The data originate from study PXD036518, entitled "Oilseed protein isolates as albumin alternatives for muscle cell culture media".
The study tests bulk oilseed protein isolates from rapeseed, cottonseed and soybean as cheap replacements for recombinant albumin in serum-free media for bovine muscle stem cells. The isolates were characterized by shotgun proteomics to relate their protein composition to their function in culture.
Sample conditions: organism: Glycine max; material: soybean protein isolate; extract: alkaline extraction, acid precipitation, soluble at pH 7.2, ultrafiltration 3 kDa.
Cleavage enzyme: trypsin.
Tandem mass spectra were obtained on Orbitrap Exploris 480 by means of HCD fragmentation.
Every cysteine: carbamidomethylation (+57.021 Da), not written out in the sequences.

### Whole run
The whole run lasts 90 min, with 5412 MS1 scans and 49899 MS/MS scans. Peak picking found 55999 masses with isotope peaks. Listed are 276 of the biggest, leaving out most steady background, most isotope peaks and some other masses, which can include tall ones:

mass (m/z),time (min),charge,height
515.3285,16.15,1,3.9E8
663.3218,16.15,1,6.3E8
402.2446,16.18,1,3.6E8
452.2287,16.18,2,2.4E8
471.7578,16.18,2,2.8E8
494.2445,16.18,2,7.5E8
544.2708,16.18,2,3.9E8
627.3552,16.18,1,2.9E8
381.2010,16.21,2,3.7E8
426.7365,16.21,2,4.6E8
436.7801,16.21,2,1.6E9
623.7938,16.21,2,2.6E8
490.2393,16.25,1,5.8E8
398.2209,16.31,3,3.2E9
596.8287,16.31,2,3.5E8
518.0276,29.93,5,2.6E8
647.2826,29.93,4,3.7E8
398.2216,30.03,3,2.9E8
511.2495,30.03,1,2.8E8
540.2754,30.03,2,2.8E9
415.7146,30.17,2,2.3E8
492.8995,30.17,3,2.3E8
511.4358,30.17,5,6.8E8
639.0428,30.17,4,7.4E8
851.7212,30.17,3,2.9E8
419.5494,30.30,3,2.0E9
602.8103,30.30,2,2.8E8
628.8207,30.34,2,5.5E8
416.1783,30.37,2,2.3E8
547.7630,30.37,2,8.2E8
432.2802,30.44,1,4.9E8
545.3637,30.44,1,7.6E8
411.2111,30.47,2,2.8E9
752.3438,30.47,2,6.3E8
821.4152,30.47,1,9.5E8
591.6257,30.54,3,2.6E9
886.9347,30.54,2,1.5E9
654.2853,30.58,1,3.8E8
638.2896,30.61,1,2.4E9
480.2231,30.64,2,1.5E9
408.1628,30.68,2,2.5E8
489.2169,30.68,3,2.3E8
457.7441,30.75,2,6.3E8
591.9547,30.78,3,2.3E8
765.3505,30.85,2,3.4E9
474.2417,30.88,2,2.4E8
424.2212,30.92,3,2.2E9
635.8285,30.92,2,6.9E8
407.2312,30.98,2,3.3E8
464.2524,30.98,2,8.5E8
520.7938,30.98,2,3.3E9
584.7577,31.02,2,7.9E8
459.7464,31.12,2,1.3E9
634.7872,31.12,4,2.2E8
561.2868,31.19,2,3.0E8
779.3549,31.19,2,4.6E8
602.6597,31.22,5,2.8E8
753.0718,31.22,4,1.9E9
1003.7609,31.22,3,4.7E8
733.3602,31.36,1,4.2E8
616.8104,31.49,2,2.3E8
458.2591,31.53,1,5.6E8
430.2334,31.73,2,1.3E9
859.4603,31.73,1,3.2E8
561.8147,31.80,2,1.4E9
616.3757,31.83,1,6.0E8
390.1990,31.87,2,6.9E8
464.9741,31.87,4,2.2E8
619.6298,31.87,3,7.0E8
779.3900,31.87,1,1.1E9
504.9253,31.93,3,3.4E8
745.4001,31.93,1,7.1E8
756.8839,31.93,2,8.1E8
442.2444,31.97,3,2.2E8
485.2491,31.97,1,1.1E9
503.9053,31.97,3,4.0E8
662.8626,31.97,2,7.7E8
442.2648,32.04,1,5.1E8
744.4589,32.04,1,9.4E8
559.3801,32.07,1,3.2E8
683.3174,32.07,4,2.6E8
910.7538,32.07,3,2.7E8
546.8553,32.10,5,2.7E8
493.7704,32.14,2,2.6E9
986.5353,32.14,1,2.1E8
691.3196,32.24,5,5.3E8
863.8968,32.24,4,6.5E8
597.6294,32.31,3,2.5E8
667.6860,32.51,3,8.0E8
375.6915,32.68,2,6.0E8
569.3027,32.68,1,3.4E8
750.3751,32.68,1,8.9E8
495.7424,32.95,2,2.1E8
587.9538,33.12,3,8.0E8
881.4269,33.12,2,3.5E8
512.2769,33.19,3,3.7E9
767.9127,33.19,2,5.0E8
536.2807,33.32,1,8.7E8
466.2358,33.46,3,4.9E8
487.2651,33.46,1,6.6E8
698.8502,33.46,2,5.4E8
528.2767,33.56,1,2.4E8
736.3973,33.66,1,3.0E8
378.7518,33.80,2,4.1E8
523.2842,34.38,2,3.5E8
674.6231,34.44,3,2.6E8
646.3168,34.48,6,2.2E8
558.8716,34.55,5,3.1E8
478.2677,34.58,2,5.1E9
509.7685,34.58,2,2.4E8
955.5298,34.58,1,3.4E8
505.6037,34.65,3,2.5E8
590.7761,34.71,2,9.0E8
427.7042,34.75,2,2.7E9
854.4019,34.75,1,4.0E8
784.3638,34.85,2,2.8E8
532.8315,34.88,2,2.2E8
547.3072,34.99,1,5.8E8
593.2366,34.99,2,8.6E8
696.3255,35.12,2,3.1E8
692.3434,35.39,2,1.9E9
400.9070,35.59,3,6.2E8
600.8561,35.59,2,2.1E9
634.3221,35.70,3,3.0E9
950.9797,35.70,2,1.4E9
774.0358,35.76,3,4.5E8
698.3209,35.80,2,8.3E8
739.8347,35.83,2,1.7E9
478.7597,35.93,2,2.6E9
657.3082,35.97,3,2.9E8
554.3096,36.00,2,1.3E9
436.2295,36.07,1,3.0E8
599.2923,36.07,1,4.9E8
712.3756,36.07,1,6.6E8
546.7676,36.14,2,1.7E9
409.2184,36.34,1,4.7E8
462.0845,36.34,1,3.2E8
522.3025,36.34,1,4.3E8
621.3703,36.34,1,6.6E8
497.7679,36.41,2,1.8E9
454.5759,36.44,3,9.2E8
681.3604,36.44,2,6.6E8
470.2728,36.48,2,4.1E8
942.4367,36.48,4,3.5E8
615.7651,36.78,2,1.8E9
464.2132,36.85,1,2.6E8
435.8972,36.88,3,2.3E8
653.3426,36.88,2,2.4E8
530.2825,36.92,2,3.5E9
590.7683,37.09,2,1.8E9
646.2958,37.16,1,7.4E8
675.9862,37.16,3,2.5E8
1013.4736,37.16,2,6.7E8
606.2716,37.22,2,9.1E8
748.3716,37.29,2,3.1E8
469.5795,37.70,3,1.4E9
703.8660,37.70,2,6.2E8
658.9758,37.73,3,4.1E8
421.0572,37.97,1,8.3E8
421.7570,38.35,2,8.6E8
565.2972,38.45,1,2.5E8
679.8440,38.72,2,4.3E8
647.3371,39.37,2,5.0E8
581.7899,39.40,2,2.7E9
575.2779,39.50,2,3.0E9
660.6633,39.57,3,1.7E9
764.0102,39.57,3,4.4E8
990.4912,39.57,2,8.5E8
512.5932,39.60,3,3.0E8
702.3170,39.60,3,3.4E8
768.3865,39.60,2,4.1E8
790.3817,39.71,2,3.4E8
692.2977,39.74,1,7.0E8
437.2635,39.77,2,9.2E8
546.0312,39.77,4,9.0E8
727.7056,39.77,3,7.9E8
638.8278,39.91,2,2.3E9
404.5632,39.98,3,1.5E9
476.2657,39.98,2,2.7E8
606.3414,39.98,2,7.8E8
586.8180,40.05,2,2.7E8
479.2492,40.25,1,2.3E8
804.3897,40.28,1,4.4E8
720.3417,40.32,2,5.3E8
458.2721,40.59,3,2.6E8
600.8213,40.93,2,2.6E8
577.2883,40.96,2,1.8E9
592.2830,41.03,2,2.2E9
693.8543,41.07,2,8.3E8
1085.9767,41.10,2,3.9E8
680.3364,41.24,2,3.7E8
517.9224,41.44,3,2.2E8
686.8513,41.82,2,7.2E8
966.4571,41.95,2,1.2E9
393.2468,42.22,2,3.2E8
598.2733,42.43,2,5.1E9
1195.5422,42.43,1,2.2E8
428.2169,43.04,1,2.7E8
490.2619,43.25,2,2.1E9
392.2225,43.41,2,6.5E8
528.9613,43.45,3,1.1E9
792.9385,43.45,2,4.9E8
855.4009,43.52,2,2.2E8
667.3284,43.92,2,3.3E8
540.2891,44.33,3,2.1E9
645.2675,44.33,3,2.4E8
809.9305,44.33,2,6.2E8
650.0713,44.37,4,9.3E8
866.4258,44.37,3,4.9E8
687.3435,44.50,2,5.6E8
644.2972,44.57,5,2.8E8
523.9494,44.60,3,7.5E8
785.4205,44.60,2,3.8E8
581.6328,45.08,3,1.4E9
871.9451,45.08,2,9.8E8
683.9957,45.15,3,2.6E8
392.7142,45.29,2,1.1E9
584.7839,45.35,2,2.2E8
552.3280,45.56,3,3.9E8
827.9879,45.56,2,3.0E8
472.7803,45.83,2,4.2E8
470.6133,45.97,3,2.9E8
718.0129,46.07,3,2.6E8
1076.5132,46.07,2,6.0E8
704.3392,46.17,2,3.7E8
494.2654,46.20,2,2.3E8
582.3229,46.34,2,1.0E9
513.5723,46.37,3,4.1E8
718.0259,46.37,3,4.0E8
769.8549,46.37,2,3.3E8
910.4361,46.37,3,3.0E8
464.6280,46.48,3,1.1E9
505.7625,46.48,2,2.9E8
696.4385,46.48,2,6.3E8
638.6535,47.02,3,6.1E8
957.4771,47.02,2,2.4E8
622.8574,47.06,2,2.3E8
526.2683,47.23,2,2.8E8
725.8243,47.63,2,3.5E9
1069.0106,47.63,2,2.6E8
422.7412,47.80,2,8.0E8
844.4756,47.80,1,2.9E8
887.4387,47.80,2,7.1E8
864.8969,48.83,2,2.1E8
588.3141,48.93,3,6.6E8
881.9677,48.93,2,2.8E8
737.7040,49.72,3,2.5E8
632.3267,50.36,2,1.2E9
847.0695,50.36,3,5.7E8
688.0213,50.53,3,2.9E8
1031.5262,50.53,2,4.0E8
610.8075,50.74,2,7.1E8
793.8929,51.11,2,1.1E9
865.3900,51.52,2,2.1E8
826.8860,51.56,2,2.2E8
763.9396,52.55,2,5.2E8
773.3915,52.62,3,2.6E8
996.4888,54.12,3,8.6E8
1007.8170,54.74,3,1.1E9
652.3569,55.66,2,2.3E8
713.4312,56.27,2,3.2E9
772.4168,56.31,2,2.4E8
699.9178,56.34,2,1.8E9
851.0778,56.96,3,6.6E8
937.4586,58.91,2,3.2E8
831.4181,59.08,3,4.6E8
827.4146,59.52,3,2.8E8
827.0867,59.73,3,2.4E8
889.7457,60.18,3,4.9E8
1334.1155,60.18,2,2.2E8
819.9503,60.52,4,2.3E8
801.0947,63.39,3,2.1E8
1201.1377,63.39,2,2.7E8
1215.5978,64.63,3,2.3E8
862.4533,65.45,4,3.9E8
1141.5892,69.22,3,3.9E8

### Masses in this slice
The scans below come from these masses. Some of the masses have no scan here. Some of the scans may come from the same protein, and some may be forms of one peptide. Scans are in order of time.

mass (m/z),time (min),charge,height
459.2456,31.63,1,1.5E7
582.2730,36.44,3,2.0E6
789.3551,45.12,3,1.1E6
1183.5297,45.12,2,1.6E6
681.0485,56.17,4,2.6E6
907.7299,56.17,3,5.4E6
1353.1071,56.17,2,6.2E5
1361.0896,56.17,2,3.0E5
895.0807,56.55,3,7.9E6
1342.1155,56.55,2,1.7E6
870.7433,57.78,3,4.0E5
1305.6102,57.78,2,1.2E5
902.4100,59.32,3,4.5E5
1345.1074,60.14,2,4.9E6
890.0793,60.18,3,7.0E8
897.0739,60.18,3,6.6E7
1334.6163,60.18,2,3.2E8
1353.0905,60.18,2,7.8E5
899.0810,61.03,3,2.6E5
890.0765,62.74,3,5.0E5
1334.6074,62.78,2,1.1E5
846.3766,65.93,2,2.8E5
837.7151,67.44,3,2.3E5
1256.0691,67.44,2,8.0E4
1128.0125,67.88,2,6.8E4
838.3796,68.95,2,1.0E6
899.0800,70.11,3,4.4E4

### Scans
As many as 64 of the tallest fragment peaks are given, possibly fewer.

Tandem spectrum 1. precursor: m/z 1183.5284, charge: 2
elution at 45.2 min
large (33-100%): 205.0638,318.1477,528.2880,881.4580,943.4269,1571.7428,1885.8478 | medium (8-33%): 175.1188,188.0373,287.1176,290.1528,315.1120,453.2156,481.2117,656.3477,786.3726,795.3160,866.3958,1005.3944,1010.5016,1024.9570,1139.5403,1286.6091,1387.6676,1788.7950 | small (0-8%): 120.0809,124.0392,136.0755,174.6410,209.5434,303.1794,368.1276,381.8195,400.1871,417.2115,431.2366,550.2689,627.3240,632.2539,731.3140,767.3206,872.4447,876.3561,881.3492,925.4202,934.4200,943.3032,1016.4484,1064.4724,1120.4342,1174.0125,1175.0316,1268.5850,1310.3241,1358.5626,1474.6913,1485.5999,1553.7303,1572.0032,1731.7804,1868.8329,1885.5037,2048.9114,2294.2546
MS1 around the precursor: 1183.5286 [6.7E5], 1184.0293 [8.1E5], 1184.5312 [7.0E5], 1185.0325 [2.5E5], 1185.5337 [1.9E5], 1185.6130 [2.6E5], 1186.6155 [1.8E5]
Interpreted peaks: y1 +R 175.1188, y2 +Q 303.1794, y3 +Q 431.2366, y4 +P 528.2880, y5 +Q 656.3477, y7 +PQ 881.4580, y8 +E 1010.5016, y9 +E 1139.5403, y10 +F 1286.6091, y11 +T 1387.6676, y12 +S 1474.6913, y13 +P 1571.7428, y13^2 786.3726, y14 +C 1731.7804, y14^2 866.3958, y15 +G 1788.7950, y16 +P 1885.8478, y16^2 943.4269, y17 +Y 2048.9114, y17^2 1024.9570, b2 +GM[+15.9949] 205.0638, b3 +I 318.1477, b4 +Y 481.2117, b7 +PGC 795.3160, b13 1485.5999, y13-H2O 1553.7303, y16-NH3 1868.8329, y16-H2O^2 934.4200, y17-NH3^2 1016.4484, b4-CH4SO 417.2115, b7-CH4SO 731.3140, a3 290.1528, a4 453.2156, a7 767.3206, internal PGC 315.1120, immonium F 120.0809, immonium Y 136.0755
Match: GM[+15.9949]IYPGCPSTFEEPQQPQQR (0.99)
Protein: Glycinin G1 (GY1, P04776)

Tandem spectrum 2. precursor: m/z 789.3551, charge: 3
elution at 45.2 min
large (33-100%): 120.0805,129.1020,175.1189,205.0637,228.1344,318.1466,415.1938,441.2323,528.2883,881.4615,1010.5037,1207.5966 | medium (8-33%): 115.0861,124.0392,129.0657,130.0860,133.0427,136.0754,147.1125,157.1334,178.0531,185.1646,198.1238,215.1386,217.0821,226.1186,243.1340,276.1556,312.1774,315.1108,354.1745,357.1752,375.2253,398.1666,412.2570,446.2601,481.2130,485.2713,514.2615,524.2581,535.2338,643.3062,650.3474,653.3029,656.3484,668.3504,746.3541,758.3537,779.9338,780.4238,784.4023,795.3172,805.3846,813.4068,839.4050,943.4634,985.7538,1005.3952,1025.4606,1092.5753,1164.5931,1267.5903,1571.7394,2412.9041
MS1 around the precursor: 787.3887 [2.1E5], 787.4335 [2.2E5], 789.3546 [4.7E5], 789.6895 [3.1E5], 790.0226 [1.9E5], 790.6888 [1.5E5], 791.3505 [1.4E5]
The same neutral mass as scan 1, in a different charge state and at about the same time. The peaks in common include that scan's b4, b7, y1, y4, y5, y7, y8 and y13.
Interpreted peaks: y1 +R 175.1189, y4 +PQQ 528.2883, y5 +Q 656.3484, y6 +Q 784.4023, y7 +P 881.4615, y7^2 441.2323, y8 +E 1010.5037, y13 1571.7394, b2 +GM[+15.9949] 205.0637, b3 +I 318.1466, b4 +Y 481.2130, b7 +PGC 795.3172, internal PGC 315.1108, internal PQQ 354.1745, immonium F 120.0805, immonium C(cam) 133.0427, immonium Y 136.0754
Match: GM[+15.9949]IYPGCPSTFEEPQQPQQR (0.99)
Protein: Glycinin G1 (GY1, P04776)

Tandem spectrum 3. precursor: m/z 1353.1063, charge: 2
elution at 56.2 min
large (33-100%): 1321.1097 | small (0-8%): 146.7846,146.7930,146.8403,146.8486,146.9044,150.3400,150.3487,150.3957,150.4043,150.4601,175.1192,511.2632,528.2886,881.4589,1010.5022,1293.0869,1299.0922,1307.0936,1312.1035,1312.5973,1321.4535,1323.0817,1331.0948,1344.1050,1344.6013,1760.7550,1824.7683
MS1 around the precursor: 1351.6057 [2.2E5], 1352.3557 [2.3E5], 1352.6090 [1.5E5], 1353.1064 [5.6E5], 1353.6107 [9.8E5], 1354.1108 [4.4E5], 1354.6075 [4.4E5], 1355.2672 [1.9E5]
Interpreted peaks: y1 +R 175.1192, y4 +PQQ 528.2886, y7 +PQQ 881.4589, y8 +E 1010.5022, b16 1824.7683, y4-NH3 511.2632, b16-CH4SO 1760.7550, precursor-CH4SO^2 1321.1097, precursor-H2O^2 1344.1050, precursor-NH3^2 1344.6013
Match: GIFGM[+15.9949]IYPGCPSTFEEPQQPQQR plus a sodium ion in place of a proton (+21.982 Da), site not determined (0.20); GIFGMIYP[+15.9949]GCPSTFEEPQQPQQR with a sodium ion in place of a proton (+21.982 Da); the site is not settled (0.15)
The doubt is over which residue is modified.
Protein: Glycinin G1 (GY1, P04776), if the peptide is right

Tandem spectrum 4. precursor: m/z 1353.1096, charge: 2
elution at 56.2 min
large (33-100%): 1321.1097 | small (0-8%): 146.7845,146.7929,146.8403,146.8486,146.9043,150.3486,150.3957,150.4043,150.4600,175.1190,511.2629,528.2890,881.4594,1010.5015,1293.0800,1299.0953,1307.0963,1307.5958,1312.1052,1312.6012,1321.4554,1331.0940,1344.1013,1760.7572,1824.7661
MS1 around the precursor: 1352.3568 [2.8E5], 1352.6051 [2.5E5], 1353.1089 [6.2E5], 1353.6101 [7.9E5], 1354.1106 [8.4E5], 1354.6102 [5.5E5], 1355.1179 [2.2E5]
Interpreted peaks: y1 +R 175.1190, y4 +PQQ 528.2890, y7 +PQQ 881.4594, y8 +E 1010.5015, b16 1824.7661, y4-NH3 511.2629, b16-CH4SO 1760.7572, precursor-CH4SO^2 1321.1097, precursor-H2O^2 1344.1013
Match: GIFGM[+15.9949]IYPGCPSTFEEPQQPQQR and a sodium ion in place of a proton (+21.982 Da), position not fixed by the fragments (0.20); GIFGMIYP[+15.9949]GCPSTFEEPQQPQQR plus a sodium ion in place of a proton (+21.982 Da), site not determined (0.15)
The doubt is over which residue is modified.
Protein: Glycinin G1 (GY1, P04776), if the peptide is right

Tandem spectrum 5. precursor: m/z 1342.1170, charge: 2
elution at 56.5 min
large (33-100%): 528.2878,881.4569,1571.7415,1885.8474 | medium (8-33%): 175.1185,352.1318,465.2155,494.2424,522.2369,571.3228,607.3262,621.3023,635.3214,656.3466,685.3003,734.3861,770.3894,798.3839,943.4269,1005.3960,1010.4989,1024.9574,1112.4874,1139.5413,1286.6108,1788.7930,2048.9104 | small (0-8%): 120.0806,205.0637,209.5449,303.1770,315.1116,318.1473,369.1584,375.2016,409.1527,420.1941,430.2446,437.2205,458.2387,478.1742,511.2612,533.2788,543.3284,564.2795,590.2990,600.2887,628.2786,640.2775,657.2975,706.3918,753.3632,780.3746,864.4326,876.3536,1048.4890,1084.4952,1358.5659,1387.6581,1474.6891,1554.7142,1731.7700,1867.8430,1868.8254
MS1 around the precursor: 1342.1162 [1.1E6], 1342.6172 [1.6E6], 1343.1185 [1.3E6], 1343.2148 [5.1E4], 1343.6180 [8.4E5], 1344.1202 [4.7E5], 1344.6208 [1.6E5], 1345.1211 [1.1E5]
Compared with scan 2, this peptide measures about 317.18 Da heavier. Shared peaks include that scan's y1, y4, y5, y7, y8 and y13. Shifted by that mass: scan 2's b2 to 522.2369 (b5 here), b3 to 635.3214 (b6 here), b4 to 798.3839 (b7 here), b7 to 1112.4874 (b10 here).
Interpreted peaks: y1 +R 175.1185, y2 +Q 303.1770, y4 +PQ 528.2878, y5 +Q 656.3466, y7 +PQ 881.4569, y8 +E 1010.4989, y9 +E 1139.5413, y10 +F 1286.6108, y11 +T 1387.6581, y12 +S 1474.6891, y13 +P 1571.7415, y14 +C 1731.7700, y15 +G 1788.7930, y16 +P 1885.8474, y16^2 943.4269, y17 +Y 2048.9104, y17^2 1024.9574, b4 375.2016, b5 +M[+15.9949] 522.2369, b6 +I 635.3214, b7 +Y 798.3839, b10 +PGC 1112.4874, y4-NH3 511.2612, y7-NH3 864.4326, y13-NH3 1554.7142, y16-H2O 1867.8430, y16-NH3 1868.8254, b5-CH4SO 458.2387, b6-CH4SO 571.3228, b7-CH4SO 734.3861, b7-H2O 780.3746, b10-CH4SO 1048.4890, a5 494.2424, a6 607.3262, a7 770.3894, a10 1084.4952, internal GM[+15.9949] 205.0637, internal PGC 315.1116, internal GM[+15.9949]I 318.1473, internal FGM[+15.9949] 352.1318, internal IFGM[+15.9949] 465.2155, internal YPGC 478.1742, immonium F 120.0806
Match: GIFGM[+15.9949]IYPGCPSTFEEPQQPQQR (0.99)
Protein: Glycinin G1 (GY1, P04776)

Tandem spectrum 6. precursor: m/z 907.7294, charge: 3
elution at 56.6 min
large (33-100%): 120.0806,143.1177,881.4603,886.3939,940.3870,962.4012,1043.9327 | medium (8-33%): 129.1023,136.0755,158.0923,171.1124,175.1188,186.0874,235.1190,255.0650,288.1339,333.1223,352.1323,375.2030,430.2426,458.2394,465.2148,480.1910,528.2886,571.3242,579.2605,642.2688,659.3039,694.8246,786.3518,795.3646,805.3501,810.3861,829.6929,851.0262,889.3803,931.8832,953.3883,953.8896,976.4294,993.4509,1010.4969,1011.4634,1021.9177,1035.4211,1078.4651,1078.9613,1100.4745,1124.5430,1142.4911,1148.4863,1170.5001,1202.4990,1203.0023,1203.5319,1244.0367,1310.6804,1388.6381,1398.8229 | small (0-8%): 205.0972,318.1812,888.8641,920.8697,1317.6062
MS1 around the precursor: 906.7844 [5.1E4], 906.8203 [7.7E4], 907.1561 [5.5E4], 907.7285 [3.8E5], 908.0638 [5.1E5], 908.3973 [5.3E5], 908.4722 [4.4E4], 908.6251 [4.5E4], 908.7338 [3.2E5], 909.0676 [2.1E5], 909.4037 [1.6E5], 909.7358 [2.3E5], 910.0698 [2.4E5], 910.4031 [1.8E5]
Relative to scan 5, the neutral mass is about 37.95 Da heavier. Shared peaks include scan 5's b4, y1, y4, y7 and y8. Moved by the same mass, divided by the ion's charge: that scan's y16^2 to 962.4012, y17^2 to 1043.9327.
Interpreted peaks: y1 +R 175.1188, y4 +PQQ 528.2886, y7 +PQQ 881.4603, y8 +E 1010.4969, y13^2 805.3501, y16^2 +PGC 962.4012, y17^2 +Y 1043.9327, y18^2 +I 1100.4745, y20^2 +GM[+15.9949] 1202.4990, y21^3 +F 851.0262, b2 +GI 171.1124, b3 +F 318.1812, b4 +G 375.2030, y1-NH3 158.0923, y16-H2O^2 953.3883, y16-NH3^2 953.8896, y17-NH3^2 1035.4211, y20-CH4SO^2 1170.5001, b5-CH4SO 458.2394, b6-CH4SO 571.3242, a2 143.1177, precursor-CH4SO^3 886.3939, internal FG 205.0972, internal FGM[+15.9949] 352.1323, internal IFGM[+15.9949] 465.2148, immonium F 120.0806, immonium Y 136.0755, y20^2 iso1 1203.0023
Match: GIFGM[+15.9949]IYPGCPSTFEEPQQPQQR with a calcium ion in place of two protons (+37.947 Da); the site is not settled (0.90)
Protein: Glycinin G1 (GY1, P04776)

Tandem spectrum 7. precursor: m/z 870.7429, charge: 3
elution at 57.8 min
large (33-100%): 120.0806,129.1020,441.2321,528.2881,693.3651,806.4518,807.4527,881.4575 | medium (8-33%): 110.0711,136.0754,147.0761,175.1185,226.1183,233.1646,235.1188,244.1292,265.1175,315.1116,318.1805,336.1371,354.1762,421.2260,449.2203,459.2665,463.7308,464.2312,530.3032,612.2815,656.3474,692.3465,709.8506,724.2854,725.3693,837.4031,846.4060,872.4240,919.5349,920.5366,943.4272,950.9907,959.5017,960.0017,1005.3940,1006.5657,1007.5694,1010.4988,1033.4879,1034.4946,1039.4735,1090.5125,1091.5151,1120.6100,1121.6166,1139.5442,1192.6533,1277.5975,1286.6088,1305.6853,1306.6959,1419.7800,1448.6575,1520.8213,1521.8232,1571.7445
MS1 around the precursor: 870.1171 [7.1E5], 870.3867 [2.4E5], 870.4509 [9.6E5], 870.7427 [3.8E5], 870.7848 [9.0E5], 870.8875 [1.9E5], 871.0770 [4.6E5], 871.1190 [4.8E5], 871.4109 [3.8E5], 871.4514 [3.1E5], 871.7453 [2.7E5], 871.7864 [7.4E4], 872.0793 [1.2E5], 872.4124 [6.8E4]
Against scan 5, the neutral mass is about 73.01 Da lighter. The peaks in common include that scan's y4, y5, y7, y8, y9, y10, y13 and y16^2. Shifted by that mass: scan 5's b5 to 449.2203 (b4 here), b7 to 725.3693 (b6 here), b10 to 1039.4735 (b9 here).
Interpreted peaks: y1 +R 175.1185, y4 +PQQ 528.2881, y5 +Q 656.3474, y7 +PQ 881.4575, y7^2 441.2321, y8 +E 1010.4988, y9 +E 1139.5442, y10 +F 1286.6088, y13 +PST 1571.7445, y16^2 +PGC 943.4272, b3 +IFG 318.1805, b4 +M 449.2203, b6 +IY 725.3693, b9 +PGC 1039.4735, a2 233.1646, a4 421.2260, internal PGC 315.1116, internal FGM 336.1371, internal PQQ 354.1762, immonium F 120.0806, immonium Y 136.0754
Match: IFGMIYPGCPSTFEEPQQPQQR (0.99)
Protein: Glycinin G1 (GY1, P04776)

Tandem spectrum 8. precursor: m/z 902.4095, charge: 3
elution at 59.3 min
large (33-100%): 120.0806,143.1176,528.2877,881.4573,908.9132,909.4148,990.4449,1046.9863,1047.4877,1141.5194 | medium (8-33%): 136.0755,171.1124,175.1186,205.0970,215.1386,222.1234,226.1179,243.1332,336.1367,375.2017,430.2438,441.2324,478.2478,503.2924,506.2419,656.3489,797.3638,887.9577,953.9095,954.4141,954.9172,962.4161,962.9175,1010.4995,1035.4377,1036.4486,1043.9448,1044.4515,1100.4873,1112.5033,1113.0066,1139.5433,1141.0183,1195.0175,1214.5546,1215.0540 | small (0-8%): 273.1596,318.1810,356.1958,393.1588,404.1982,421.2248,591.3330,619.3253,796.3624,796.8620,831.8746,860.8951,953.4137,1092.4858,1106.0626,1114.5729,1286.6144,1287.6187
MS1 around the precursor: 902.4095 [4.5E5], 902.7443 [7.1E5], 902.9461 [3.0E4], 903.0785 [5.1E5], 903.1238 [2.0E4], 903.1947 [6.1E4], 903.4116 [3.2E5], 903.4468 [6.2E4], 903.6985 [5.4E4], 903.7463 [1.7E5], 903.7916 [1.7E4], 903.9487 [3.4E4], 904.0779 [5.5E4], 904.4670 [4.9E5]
Interpreted peaks: no assignments
Match: no peptide assigned

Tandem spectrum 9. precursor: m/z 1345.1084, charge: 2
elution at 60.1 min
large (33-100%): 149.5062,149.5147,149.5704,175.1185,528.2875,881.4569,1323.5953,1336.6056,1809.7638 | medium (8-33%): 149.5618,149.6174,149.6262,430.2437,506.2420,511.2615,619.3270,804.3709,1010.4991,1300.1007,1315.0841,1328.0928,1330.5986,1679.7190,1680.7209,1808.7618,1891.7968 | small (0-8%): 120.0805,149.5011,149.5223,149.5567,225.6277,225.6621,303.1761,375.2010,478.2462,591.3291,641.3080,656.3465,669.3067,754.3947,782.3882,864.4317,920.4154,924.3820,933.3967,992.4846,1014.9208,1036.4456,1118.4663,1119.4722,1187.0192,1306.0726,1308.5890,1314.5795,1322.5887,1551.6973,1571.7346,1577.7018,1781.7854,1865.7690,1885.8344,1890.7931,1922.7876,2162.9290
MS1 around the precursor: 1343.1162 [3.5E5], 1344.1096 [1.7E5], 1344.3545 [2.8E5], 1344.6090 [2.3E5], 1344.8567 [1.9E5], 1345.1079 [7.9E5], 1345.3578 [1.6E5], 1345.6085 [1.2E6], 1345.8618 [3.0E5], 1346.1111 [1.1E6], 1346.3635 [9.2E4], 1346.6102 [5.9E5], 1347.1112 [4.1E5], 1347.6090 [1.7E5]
Interpreted peaks: no assignments
Match: no reliable match

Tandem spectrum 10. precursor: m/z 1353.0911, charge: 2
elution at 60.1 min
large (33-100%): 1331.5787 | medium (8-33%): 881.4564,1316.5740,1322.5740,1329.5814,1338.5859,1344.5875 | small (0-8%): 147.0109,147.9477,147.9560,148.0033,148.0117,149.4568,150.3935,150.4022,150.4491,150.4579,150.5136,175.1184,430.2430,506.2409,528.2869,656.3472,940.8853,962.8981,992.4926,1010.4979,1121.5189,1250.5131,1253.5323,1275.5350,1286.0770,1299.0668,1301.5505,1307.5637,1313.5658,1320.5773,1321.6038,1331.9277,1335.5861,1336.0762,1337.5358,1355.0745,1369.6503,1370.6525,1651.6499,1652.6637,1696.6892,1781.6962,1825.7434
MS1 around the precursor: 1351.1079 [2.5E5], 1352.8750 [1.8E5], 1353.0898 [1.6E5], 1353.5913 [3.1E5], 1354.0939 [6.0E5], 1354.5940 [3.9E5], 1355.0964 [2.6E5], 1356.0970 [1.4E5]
Interpreted peaks: y1 +R 175.1184, y4 +PQQ 528.2869, y5 +Q 656.3472, y7 +PQ 881.4564, y8 +E 1010.4979, b5 506.2409, y8-H2O 992.4926, precursor-NH3^2 1344.5875
Match: GIFGMIYPGCPSTFEEPQQPQQR with a calcium ion in place of two protons (+37.947 Da) (unlocalised) (0.40)
Protein: Glycinin G1 (GY1, P04776), if the peptide is right

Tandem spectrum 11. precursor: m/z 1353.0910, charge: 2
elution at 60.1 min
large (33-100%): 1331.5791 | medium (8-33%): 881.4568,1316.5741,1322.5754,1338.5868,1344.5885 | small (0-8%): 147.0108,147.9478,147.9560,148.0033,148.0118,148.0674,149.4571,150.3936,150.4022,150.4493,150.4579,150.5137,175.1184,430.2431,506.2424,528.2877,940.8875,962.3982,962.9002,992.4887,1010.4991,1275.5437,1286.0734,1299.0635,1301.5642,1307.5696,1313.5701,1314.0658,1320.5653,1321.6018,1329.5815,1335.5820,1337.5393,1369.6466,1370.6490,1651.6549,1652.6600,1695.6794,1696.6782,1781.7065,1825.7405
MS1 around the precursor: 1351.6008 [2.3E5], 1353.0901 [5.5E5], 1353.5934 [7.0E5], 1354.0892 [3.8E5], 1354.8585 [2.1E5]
Interpreted peaks: y1 +R 175.1184, y4 +PQQ 528.2877, y7 +PQQ 881.4568, y8 +E 1010.4991, y16^2 962.3982, b5 506.2424, b15 1695.6794, y8-H2O 992.4887, precursor-NH3^2 1344.5885, y16^2 iso1 962.9002, b15 iso1 1696.6782
Match: GIFGMIYPGCPSTFEEPQQPQQR, carrying a calcium ion in place of two protons (+37.947 Da) at an undetermined site (0.40)
Protein: Glycinin G1 (GY1, P04776), if the peptide is right

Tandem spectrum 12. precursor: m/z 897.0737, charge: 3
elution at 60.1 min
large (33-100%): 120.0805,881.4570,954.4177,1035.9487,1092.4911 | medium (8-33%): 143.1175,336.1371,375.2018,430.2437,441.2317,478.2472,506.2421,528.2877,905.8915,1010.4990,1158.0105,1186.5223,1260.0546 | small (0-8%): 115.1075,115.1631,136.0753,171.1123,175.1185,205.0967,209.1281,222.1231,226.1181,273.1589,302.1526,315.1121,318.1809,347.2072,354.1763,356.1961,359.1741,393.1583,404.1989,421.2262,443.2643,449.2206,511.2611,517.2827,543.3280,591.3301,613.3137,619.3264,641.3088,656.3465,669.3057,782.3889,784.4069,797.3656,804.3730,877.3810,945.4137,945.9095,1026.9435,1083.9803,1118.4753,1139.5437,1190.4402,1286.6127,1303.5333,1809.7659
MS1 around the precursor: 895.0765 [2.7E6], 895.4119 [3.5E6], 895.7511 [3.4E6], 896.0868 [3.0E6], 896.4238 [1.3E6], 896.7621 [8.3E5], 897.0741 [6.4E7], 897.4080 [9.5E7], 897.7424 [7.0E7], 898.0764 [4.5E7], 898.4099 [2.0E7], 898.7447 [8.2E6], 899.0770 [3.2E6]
Interpreted peaks: no assignments
Match: unknown

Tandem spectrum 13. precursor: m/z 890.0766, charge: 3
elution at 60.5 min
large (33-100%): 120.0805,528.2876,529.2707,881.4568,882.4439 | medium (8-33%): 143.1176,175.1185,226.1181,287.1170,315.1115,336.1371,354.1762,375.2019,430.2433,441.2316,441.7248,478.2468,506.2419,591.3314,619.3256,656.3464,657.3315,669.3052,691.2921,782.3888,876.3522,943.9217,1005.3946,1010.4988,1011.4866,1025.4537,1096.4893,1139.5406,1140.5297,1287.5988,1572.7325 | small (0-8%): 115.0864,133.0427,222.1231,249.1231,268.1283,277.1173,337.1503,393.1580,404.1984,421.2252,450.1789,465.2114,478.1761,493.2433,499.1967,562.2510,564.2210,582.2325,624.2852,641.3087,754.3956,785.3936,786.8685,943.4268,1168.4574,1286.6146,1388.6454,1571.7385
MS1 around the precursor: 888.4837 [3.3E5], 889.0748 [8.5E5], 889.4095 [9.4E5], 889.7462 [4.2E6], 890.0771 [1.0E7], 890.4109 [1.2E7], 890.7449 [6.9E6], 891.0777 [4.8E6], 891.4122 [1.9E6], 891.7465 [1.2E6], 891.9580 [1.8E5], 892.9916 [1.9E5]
Interpreted peaks: y1 +R 175.1185, y4 +PQQ 528.2876, y5 +Q[+0.9840] 657.3315, y6 +Q 785.3936, y7 +P 882.4439, y7^2 441.7248, y8 +E 1011.4866, y9 +E 1140.5297, y10 +F 1287.5988, y11 +T 1388.6454, y13 +PS 1572.7325, y13^2 786.8685, y16^2 +PGC 943.9217, y17^2 +Y 1025.4537, b4 375.2019, b5 +M 506.2419, b6 +I 619.3256, b7 +Y 782.3888, b10 +PGC 1096.4893, y9-NH3^2 562.2510, a2 143.1176, a5 478.2468, a6 591.3314, a7 754.3956, internal PQ 226.1181, internal TF 249.1231, internal FE 277.1173, internal PGC 315.1115, internal FGM 336.1371, internal PQQ 354.1762, internal YPGC 478.1761, internal PGCPS 499.1967, internal PSTFEE 691.2921, immonium F 120.0805, immonium C(cam) 133.0427
Match: GIFGMIYPGCPSTFEEPQQ[+0.9840]PQQR (0.35); GIFGMIYPGCPSTFEEPQQPQQ[+0.9840]R (0.30); GIFGMIYPGCPSTFEEPQQPQ[+0.9840]QR (0.20); GIFGMIYPGCPSTFEEPQ[+0.9840]QPQQR (0.15)
The doubt is over which residue is modified.
Protein: Glycinin G1 (GY1, P04776)

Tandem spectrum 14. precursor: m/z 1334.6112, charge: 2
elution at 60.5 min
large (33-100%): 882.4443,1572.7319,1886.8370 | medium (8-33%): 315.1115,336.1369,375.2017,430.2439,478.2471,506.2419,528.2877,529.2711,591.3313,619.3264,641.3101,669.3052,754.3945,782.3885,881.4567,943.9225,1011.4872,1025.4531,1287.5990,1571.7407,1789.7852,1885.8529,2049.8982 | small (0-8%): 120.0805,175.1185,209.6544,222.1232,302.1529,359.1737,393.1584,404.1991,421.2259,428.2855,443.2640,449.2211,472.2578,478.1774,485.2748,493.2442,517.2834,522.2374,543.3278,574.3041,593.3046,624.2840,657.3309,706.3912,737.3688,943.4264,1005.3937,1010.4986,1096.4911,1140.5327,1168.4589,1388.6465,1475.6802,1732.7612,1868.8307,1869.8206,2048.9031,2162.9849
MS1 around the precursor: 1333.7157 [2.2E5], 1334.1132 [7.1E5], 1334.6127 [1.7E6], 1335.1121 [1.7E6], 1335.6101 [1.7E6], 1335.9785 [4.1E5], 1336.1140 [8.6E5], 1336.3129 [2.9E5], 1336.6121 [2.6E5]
Interpreted peaks: y1 +R 175.1185, y4 +PQQ 528.2877, y5 +Q[+0.9840] 657.3309, y7 +PQ 882.4443, y8 +E 1011.4872, y9 +E 1140.5327, y10 +F 1287.5990, y11 +T 1388.6465, y12 +S 1475.6802, y13 +P 1572.7319, y14 +C 1732.7612, y15 +G 1789.7852, y16 +P 1886.8370, y16^2 943.9225, y17 +Y 2049.8982, y17^2 1025.4531, y18 +I 2162.9849, b4 375.2017, b5 +M 506.2419, b6 +I 619.3264, b7 +Y 782.3885, b10 +PGC 1096.4911, y16-H2O 1868.8307, y16-NH3 1869.8206, a5 478.2471, a6 591.3313, a7 754.3945, internal GMI 302.1529, internal PGC 315.1115, internal FGM 336.1369, internal IFGM 449.2211, internal YPGC 478.1774, immonium F 120.0805
Match: GIFGMIYPGCPSTFEEPQQ[+0.9840]PQQR (0.35); GIFGMIYPGCPSTFEEPQQPQ[+0.9840]QR (0.30); GIFGMIYPGCPSTFEEPQQPQQ[+0.9840]R (0.30)
The doubt is over which residue is modified.
Protein: Glycinin G1 (GY1, P04776)

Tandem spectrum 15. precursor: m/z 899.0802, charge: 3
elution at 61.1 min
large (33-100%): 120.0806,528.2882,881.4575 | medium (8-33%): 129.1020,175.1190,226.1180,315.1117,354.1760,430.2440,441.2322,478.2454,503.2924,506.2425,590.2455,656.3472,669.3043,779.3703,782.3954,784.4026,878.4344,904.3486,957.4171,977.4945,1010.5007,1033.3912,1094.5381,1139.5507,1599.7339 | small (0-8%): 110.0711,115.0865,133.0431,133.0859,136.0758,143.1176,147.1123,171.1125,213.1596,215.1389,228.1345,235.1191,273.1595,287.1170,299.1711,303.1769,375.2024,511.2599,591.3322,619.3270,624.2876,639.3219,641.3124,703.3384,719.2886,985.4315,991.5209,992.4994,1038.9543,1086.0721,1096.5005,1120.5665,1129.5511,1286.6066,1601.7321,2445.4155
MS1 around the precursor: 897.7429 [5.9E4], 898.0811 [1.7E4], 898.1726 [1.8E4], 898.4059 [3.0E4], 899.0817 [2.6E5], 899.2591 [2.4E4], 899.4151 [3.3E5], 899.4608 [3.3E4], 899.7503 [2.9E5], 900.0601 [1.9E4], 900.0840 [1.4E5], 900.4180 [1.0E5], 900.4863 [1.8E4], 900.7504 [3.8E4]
Interpreted peaks: y1 +R 175.1190, y2 +Q 303.1769, y4 +PQ 528.2882, y5 +Q 656.3472, y6 +Q 784.4026, y7 +P 881.4575, y7^2 441.2322, y8 +E 1010.5007, y9 +E 1139.5507, y10 +F 1286.6066, y13 +PS[+27.9949]T 1599.7339, y16^2 +PGC 957.4171, y17^2 +Y 1038.9543, b2 +GI 171.1125, b4 +FG 375.2024, b5 +M 506.2425, b6 +I 619.3270, b7 +Y 782.3954, b10 +PGC 1096.5005, y4-NH3 511.2599, y5-NH3 639.3219, a2 143.1176, a5 478.2454, a6 591.3322, internal PQ 226.1180, internal PGC 315.1117, internal PQQ 354.1760, internal PS[+27.9949]TFE 590.2455, internal PS[+27.9949]TFEE 719.2886, immonium F 120.0806, immonium C(cam) 133.0431, immonium Y 136.0758
Match: GIFGMIYPGCPS[+27.9949]TFEEPQQPQQR (0.45); GIFGMIYPGCPST[+27.9949]FEEPQQPQQR (0.40)
The doubt is over which residue is modified.
Protein: Glycinin G1 (GY1, P04776)

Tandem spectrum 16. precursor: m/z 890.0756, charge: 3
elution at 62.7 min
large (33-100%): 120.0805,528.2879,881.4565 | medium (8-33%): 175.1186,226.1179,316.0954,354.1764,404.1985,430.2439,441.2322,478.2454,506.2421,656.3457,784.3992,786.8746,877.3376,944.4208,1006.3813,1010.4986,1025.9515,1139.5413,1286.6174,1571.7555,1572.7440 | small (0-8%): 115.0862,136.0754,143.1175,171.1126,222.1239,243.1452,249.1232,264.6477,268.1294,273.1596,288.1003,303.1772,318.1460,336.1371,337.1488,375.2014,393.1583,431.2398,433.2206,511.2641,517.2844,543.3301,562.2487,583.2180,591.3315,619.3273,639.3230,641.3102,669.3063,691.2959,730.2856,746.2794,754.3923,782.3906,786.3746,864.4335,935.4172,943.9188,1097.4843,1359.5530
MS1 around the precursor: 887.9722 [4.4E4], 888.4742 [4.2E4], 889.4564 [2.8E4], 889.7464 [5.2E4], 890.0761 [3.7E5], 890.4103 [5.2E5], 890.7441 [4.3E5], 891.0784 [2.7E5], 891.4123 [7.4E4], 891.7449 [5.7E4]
Interpreted peaks: no assignments
Match: unassigned

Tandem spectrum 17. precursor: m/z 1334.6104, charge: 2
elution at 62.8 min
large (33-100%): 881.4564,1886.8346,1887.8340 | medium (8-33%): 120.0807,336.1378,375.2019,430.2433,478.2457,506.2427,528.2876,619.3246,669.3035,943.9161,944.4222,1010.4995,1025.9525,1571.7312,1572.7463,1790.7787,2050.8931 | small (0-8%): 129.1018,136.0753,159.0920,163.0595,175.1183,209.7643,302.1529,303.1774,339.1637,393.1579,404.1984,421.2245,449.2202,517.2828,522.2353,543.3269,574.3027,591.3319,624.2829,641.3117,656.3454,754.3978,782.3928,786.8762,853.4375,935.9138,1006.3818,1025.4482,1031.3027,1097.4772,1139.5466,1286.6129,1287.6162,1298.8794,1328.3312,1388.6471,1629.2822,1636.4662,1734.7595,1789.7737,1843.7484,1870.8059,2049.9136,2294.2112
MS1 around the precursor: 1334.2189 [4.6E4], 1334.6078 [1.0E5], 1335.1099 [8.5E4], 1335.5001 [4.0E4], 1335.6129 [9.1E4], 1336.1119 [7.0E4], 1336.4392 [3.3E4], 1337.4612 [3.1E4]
Interpreted peaks: no assignments
Match: no reliable match

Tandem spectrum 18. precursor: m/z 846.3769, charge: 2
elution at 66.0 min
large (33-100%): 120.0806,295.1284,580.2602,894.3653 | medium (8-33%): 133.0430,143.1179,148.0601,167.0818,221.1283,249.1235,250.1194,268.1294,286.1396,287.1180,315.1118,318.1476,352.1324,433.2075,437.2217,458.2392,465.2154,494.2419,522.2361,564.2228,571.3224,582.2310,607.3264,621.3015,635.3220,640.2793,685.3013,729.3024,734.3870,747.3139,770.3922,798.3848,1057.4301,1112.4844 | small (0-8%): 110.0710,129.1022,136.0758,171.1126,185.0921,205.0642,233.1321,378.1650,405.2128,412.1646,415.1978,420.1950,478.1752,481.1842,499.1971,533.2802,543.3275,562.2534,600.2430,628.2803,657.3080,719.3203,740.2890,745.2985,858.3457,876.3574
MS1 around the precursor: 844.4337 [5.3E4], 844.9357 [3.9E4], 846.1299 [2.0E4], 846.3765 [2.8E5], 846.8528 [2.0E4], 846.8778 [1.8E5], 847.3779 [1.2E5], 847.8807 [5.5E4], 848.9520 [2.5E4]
Relative to scan 5, this peptide measures about 991.48 Da lighter. Recurring here: that scan's b5, b6, b7 and b10. Moved by the same mass: that scan's y9 to 148.0601 (y1 here), y10 to 295.1284 (y2 here), y13 to 580.2602 (y5 here), y14 to 740.2890 (y6 here), y16 to 894.3653 (y8 here).
Interpreted peaks: y1 +E 148.0601, y2 +F 295.1284, y5 +PST 580.2602, y6 +C 740.2890, y8 +PG 894.3653, y9 +Y 1057.4301, b2 +GI 171.1126, b5 +FGM[+15.9949] 522.2361, b6 +I 635.3220, b7 +Y 798.3848, b10 +PGC 1112.4844, y3-H2O 378.1650, y5-H2O 562.2534, y8-H2O 876.3574, b5-CH4SO 458.2392, b6-CH4SO 571.3224, b7-CH4SO 734.3870, a2 143.1179, a5 494.2419, a6 607.3264, a7 770.3922, internal PS-H2O 167.0818, internal PS 185.0921, internal GM[+15.9949] 205.0642, internal TF-CO 221.1283, internal TF 249.1235, internal PST-H2O 268.1294, internal PST 286.1396, internal PGC 315.1118, internal GM[+15.9949]I 318.1476, internal FGM[+15.9949] 352.1324, internal PGCP 412.1646, internal PSTF 433.2075, internal IFGM[+15.9949] 465.2154, internal YPGC 478.1752, internal PGCPS 499.1971, internal PGCPST 600.2430, immonium F 120.0806, immonium C(cam) 133.0430, immonium Y 136.0758
Match: GIFGM[+15.9949]IYPGCPSTFE (0.99)
Protein: Glycinin G1 (GY1, P04776)

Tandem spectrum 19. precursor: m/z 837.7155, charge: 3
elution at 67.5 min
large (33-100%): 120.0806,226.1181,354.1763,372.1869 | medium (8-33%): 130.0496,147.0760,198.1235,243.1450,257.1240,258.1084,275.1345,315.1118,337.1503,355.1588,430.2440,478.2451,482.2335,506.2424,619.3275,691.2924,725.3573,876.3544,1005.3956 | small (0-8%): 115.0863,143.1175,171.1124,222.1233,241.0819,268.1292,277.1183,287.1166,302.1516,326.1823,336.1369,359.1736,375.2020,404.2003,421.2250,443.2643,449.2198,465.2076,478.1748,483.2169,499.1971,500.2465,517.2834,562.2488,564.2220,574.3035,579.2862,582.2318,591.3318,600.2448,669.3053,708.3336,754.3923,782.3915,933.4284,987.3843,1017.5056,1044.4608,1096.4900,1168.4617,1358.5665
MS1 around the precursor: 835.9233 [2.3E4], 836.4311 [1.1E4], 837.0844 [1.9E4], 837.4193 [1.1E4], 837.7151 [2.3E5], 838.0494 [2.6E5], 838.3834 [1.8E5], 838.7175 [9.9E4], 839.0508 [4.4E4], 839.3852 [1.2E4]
Interpreted peaks: y1 +Q 147.0760, y2 +Q 275.1345, y3 +P 372.1869, y4 +Q 500.2465, y6 +PQ 725.3573, b2 +GI 171.1124, b4 +FG 375.2020, b5 +M 506.2424, b6 +I 619.3275, b7 +Y 782.3915, b10 +PGC 1096.4900, y1-NH3 130.0496, y2-H2O 257.1240, y2-NH3 258.1084, y3-H2O 354.1763, y3-NH3 355.1588, y4-H2O 482.2335, y4-NH3 483.2169, y6-NH3 708.3336, a2 143.1175, a5 478.2451, a6 591.3318, a7 754.3923, internal PQ-CO 198.1235, internal PQ 226.1181, internal FE 277.1183, internal GMI 302.1516, internal PGC 315.1118, internal FGM 336.1369, internal IFGM 449.2198, internal YPGC 478.1748, internal PGCPS 499.1971, internal PSTFE 562.2488, internal PQQPQ 579.2862, internal PGCPST 600.2448, internal PSTFEE 691.2924, immonium F 120.0806
Match: GIFGMIYPGCPSTFEEPQQPQQ (0.99)
Protein: Glycinin G1 (GY1, P04776)

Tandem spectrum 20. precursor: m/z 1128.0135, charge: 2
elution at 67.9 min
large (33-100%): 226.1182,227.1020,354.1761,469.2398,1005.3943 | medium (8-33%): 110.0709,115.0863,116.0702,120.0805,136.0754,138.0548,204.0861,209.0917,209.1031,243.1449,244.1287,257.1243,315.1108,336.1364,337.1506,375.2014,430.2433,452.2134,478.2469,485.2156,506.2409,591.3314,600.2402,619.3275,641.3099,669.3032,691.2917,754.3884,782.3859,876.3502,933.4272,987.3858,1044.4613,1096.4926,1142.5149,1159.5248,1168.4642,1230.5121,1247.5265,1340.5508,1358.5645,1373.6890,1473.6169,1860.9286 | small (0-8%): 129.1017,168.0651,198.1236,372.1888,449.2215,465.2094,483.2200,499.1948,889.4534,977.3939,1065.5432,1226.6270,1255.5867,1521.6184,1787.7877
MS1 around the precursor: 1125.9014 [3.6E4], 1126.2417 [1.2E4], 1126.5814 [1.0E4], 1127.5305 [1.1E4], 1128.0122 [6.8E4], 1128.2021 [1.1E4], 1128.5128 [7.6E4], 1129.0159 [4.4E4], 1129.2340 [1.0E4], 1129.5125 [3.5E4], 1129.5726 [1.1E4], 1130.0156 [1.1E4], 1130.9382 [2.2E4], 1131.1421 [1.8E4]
Relative to scan 19, this peptide measures about 256.11 Da lighter. Recurring here: scan 19's b4, b5, b6, b7 and b10. Moved by the same mass: scan 19's y3 to 116.0702 (y1 here), y4 to 244.1287 (y2 here), y6 to 469.2398 (y4 here).
Interpreted peaks: y1 +P 116.0702, y2 +Q 244.1287, y3 +Q 372.1888, y4 +P 469.2398, y10 1159.5248, y13 +PGC 1473.6169, b4 375.2014, b5 +M 506.2409, b6 +I 619.3275, b7 +Y 782.3859, b10 +PGC 1096.4926, y2-H2O 226.1182, y2-NH3 227.1020, y3-H2O 354.1761, y4-NH3 452.2134, y9-H2O 1044.4613, y12-H2O 1358.5645, a5 478.2469, a6 591.3314, a7 754.3884, internal PGC 315.1108, internal FGM 336.1364, internal IFGM 449.2215, internal EPQQ 483.2200, internal PGCPS 499.1948, internal PGCPST 600.2402, internal PSTFEE 691.2917, immonium F 120.0805, immonium Y 136.0754
Match: GIFGMIYPGCPSTFEEPQQP (0.90)
Protein: Glycinin G1 (GY1, P04776)

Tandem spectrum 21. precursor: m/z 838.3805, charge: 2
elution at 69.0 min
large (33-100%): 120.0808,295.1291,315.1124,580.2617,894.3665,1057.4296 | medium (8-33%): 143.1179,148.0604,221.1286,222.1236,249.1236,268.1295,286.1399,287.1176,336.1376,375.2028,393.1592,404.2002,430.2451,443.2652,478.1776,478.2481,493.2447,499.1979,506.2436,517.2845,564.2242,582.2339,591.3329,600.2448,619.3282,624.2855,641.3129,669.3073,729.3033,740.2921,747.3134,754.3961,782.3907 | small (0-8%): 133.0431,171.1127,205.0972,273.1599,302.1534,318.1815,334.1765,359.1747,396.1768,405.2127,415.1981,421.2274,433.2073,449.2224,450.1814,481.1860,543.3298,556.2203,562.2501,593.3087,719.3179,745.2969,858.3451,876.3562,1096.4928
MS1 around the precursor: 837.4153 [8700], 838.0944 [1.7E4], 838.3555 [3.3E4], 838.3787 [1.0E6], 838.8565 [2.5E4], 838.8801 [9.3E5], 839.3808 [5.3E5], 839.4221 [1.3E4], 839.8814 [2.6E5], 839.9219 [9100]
Relative to scan 18, this peptide measures about 15.99 Da lighter. Recurring here: scan 18's b2, y1, y2, y5, y6, y8 and y9. Moved by the same mass: scan 18's b5 to 506.2436, b6 to 619.3282, b7 to 782.3907, b10 to 1096.4928.
Interpreted peaks: y1 +E 148.0604, y2 +F 295.1291, y3 +T 396.1768, y5 +PS 580.2617, y6 +C 740.2921, y8 +PG 894.3665, y9 +Y 1057.4296, b2 +GI 171.1127, b3 +F 318.1815, b4 +G 375.2028, b5 +M 506.2436, b6 +I 619.3282, b7 +Y 782.3907, b10 +PGC 1096.4928, y5-H2O 562.2501, y8-H2O 876.3562, a2 143.1179, a5 478.2481, a6 591.3329, a7 754.3961, internal FG 205.0972, internal TF-CO 221.1286, internal TF 249.1236, internal PST-H2O 268.1295, internal PST 286.1399, internal GMI 302.1534, internal PGC 315.1124, internal FGM 336.1376, internal PSTF 433.2073, internal IFGM 449.2224, internal YPGC 478.1776, internal PGCPS 499.1979, internal PGCPST 600.2448, immonium F 120.0808, immonium C(cam) 133.0431
Match: GIFGMIYPGCPSTFE (0.99)
Protein: Glycinin G1 (GY1, P04776)

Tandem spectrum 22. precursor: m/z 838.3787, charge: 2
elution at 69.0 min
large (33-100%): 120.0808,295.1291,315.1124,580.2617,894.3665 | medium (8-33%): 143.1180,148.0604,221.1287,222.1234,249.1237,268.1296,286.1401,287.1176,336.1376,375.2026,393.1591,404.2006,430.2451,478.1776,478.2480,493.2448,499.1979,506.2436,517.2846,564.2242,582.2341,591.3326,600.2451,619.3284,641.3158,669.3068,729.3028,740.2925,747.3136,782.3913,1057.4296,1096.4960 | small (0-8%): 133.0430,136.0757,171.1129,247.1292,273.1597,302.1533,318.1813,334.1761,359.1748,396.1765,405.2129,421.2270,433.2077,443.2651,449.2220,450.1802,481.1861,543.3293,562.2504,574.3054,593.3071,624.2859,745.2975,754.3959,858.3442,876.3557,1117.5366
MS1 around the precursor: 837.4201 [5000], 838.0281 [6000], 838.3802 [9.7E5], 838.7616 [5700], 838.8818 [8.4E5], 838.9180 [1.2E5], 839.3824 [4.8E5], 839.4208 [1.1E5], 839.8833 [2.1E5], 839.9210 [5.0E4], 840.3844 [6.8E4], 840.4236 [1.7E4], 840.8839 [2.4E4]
The same precursor as scan 21 and at about the same time. Recurring here: that scan's b10, y1, y2, y3, y5, y6, y8 and y9.
Interpreted peaks: y1 +E 148.0604, y2 +F 295.1291, y3 +T 396.1765, y5 +PS 580.2617, y6 +C 740.2925, y8 +PG 894.3665, y9 +Y 1057.4296, b2 +GI 171.1129, b3 +F 318.1813, b4 +G 375.2026, b5 +M 506.2436, b6 +I 619.3284, b7 +Y 782.3913, b10 +PGC 1096.4960, y5-H2O 562.2504, y8-H2O 876.3557, a2 143.1180, a5 478.2480, a6 591.3326, a7 754.3959, internal TF-CO 221.1287, internal TF 249.1237, internal PST-H2O 268.1296, internal PST 286.1401, internal GMI 302.1533, internal PGC 315.1124, internal FGM 336.1376, internal PSTF 433.2077, internal IFGM 449.2220, internal YPGC 478.1776, internal PGCPS 499.1979, internal PGCPST 600.2451, immonium F 120.0808, immonium C(cam) 133.0430, immonium Y 136.0757
Match: GIFGMIYPGCPSTFE (0.99)
Protein: Glycinin G1 (GY1, P04776)

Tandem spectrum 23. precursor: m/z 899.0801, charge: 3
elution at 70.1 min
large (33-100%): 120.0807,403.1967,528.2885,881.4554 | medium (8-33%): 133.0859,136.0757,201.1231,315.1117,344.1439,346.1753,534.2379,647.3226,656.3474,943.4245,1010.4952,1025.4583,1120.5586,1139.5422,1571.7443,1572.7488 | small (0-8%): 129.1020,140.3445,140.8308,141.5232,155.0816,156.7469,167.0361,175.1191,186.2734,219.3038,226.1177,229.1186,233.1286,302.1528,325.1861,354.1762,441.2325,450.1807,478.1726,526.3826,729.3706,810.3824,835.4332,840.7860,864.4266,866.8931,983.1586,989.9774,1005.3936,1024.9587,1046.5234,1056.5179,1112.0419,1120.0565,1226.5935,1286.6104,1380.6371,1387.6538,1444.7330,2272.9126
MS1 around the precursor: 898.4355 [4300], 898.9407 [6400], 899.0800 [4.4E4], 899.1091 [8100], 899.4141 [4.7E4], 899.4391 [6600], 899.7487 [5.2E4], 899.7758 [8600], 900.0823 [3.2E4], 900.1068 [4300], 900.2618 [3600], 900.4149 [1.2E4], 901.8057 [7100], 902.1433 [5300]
Relative to scan 5, this peptide measures about 12.00 Da heavier. Shared peaks include that scan's y7, y8, y9, y10, y11, y13, y16^2 and y17^2. Moved by the same mass: scan 5's b5 to 534.2379, b6 to 647.3226, b7 to 810.3824.
Interpreted peaks: y1 +R 175.1191, y4 +PQQ 528.2885, y5 +Q 656.3474, y7 +PQ 881.4554, y7^2 441.2325, y8 +E 1010.4952, y9 +E 1139.5422, y10 +F 1286.6104, y11 +T 1387.6538, y13 +PS 1571.7443, y16^2 +PGC 943.4245, y17^2 +Y 1024.9587, b3 +[+27.9949]-GIF 346.1753, b4 +G 403.1967, b5 +M 534.2379, b6 +I 647.3226, b7 +Y 810.3824, y7-NH3 864.4266, internal PG 155.0816, internal PQ 226.1177, internal GMI 302.1528, internal PGC 315.1117, internal PQQ 354.1762, internal YPGC 478.1726, immonium F 120.0807, immonium Y 136.0757, y17^2 iso1 1025.4583, y13 iso1 1572.7488
Match: [+27.9949]-GIFGMIYPGCPSTFEEPQQPQQR (0.90)
Protein: Glycinin G1 (GY1, P04776)

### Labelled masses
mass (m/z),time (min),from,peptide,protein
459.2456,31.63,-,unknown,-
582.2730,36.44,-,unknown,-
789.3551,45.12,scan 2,GM[+15.9949]IYPGCPSTFEEPQQPQQR,GY1
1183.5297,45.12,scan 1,GM[+15.9949]IYPGCPSTFEEPQQPQQR,GY1
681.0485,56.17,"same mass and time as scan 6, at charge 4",GIFGM[+15.9949]IYPGCPSTFEEPQQPQQR with a calcium ion in place of two protons (+37.947 Da); the site is not settled,GY1
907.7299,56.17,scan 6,"GIFGM[+15.9949]IYPGCPSTFEEPQQPQQR, carrying a calcium ion in place of two protons (+37.947 Da) at an undetermined site",GY1
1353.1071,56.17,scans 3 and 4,GIFGM[+15.9949]IYPGCPSTFEEPQQPQQR with a sodium ion in place of a proton (+21.982 Da); the site is not settled (only a guess),"GY1, if the peptide is right"
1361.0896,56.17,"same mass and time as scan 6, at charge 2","GIFGM[+15.9949]IYPGCPSTFEEPQQPQQR, carrying a calcium ion in place of two protons (+37.947 Da) at an undetermined site",GY1
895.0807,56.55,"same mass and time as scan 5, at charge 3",GIFGM[+15.9949]IYPGCPSTFEEPQQPQQR,GY1
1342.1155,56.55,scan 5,GIFGM[+15.9949]IYPGCPSTFEEPQQPQQR,GY1
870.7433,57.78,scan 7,IFGMIYPGCPSTFEEPQQPQQR,GY1
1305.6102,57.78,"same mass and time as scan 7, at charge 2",IFGMIYPGCPSTFEEPQQPQQR,GY1
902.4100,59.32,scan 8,unknown,-
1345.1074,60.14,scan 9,unknown,-
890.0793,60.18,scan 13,GIFGMIYPGCPSTFEEPQQ[+0.9840]PQQR (site uncertain),GY1
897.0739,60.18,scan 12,unknown,-
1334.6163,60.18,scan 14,GIFGMIYPGCPSTFEEPQQ[+0.9840]PQQR (site uncertain),GY1
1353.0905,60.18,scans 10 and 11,"GIFGMIYPGCPSTFEEPQQPQQR, carrying a calcium ion in place of two protons (+37.947 Da) at an undetermined site (only a guess)","GY1, if the peptide is right"
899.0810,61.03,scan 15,GIFGMIYPGCPS[+27.9949]TFEEPQQPQQR (site uncertain),GY1
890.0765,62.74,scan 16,unknown,-
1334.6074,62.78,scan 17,unknown,-
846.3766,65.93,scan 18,GIFGM[+15.9949]IYPGCPSTFE,GY1
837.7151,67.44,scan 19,GIFGMIYPGCPSTFEEPQQPQQ,GY1
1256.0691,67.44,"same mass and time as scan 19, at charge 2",GIFGMIYPGCPSTFEEPQQPQQ,GY1
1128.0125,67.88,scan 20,GIFGMIYPGCPSTFEEPQQP,GY1
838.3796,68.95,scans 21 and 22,GIFGMIYPGCPSTFE,GY1
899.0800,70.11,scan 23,[+27.9949]-GIFGMIYPGCPSTFEEPQQPQQR,GY1

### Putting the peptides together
- Scans 1, 2, 5, 6, 7, 13, 14, 15, 18, 19, 20, 21, 22 and 23: 6 peptides of Glycinin G1 (GY1, P04776). These scans cover residues 98-120 of its 495 residues. Scans 3, 4, 10 and 11 may belong here too.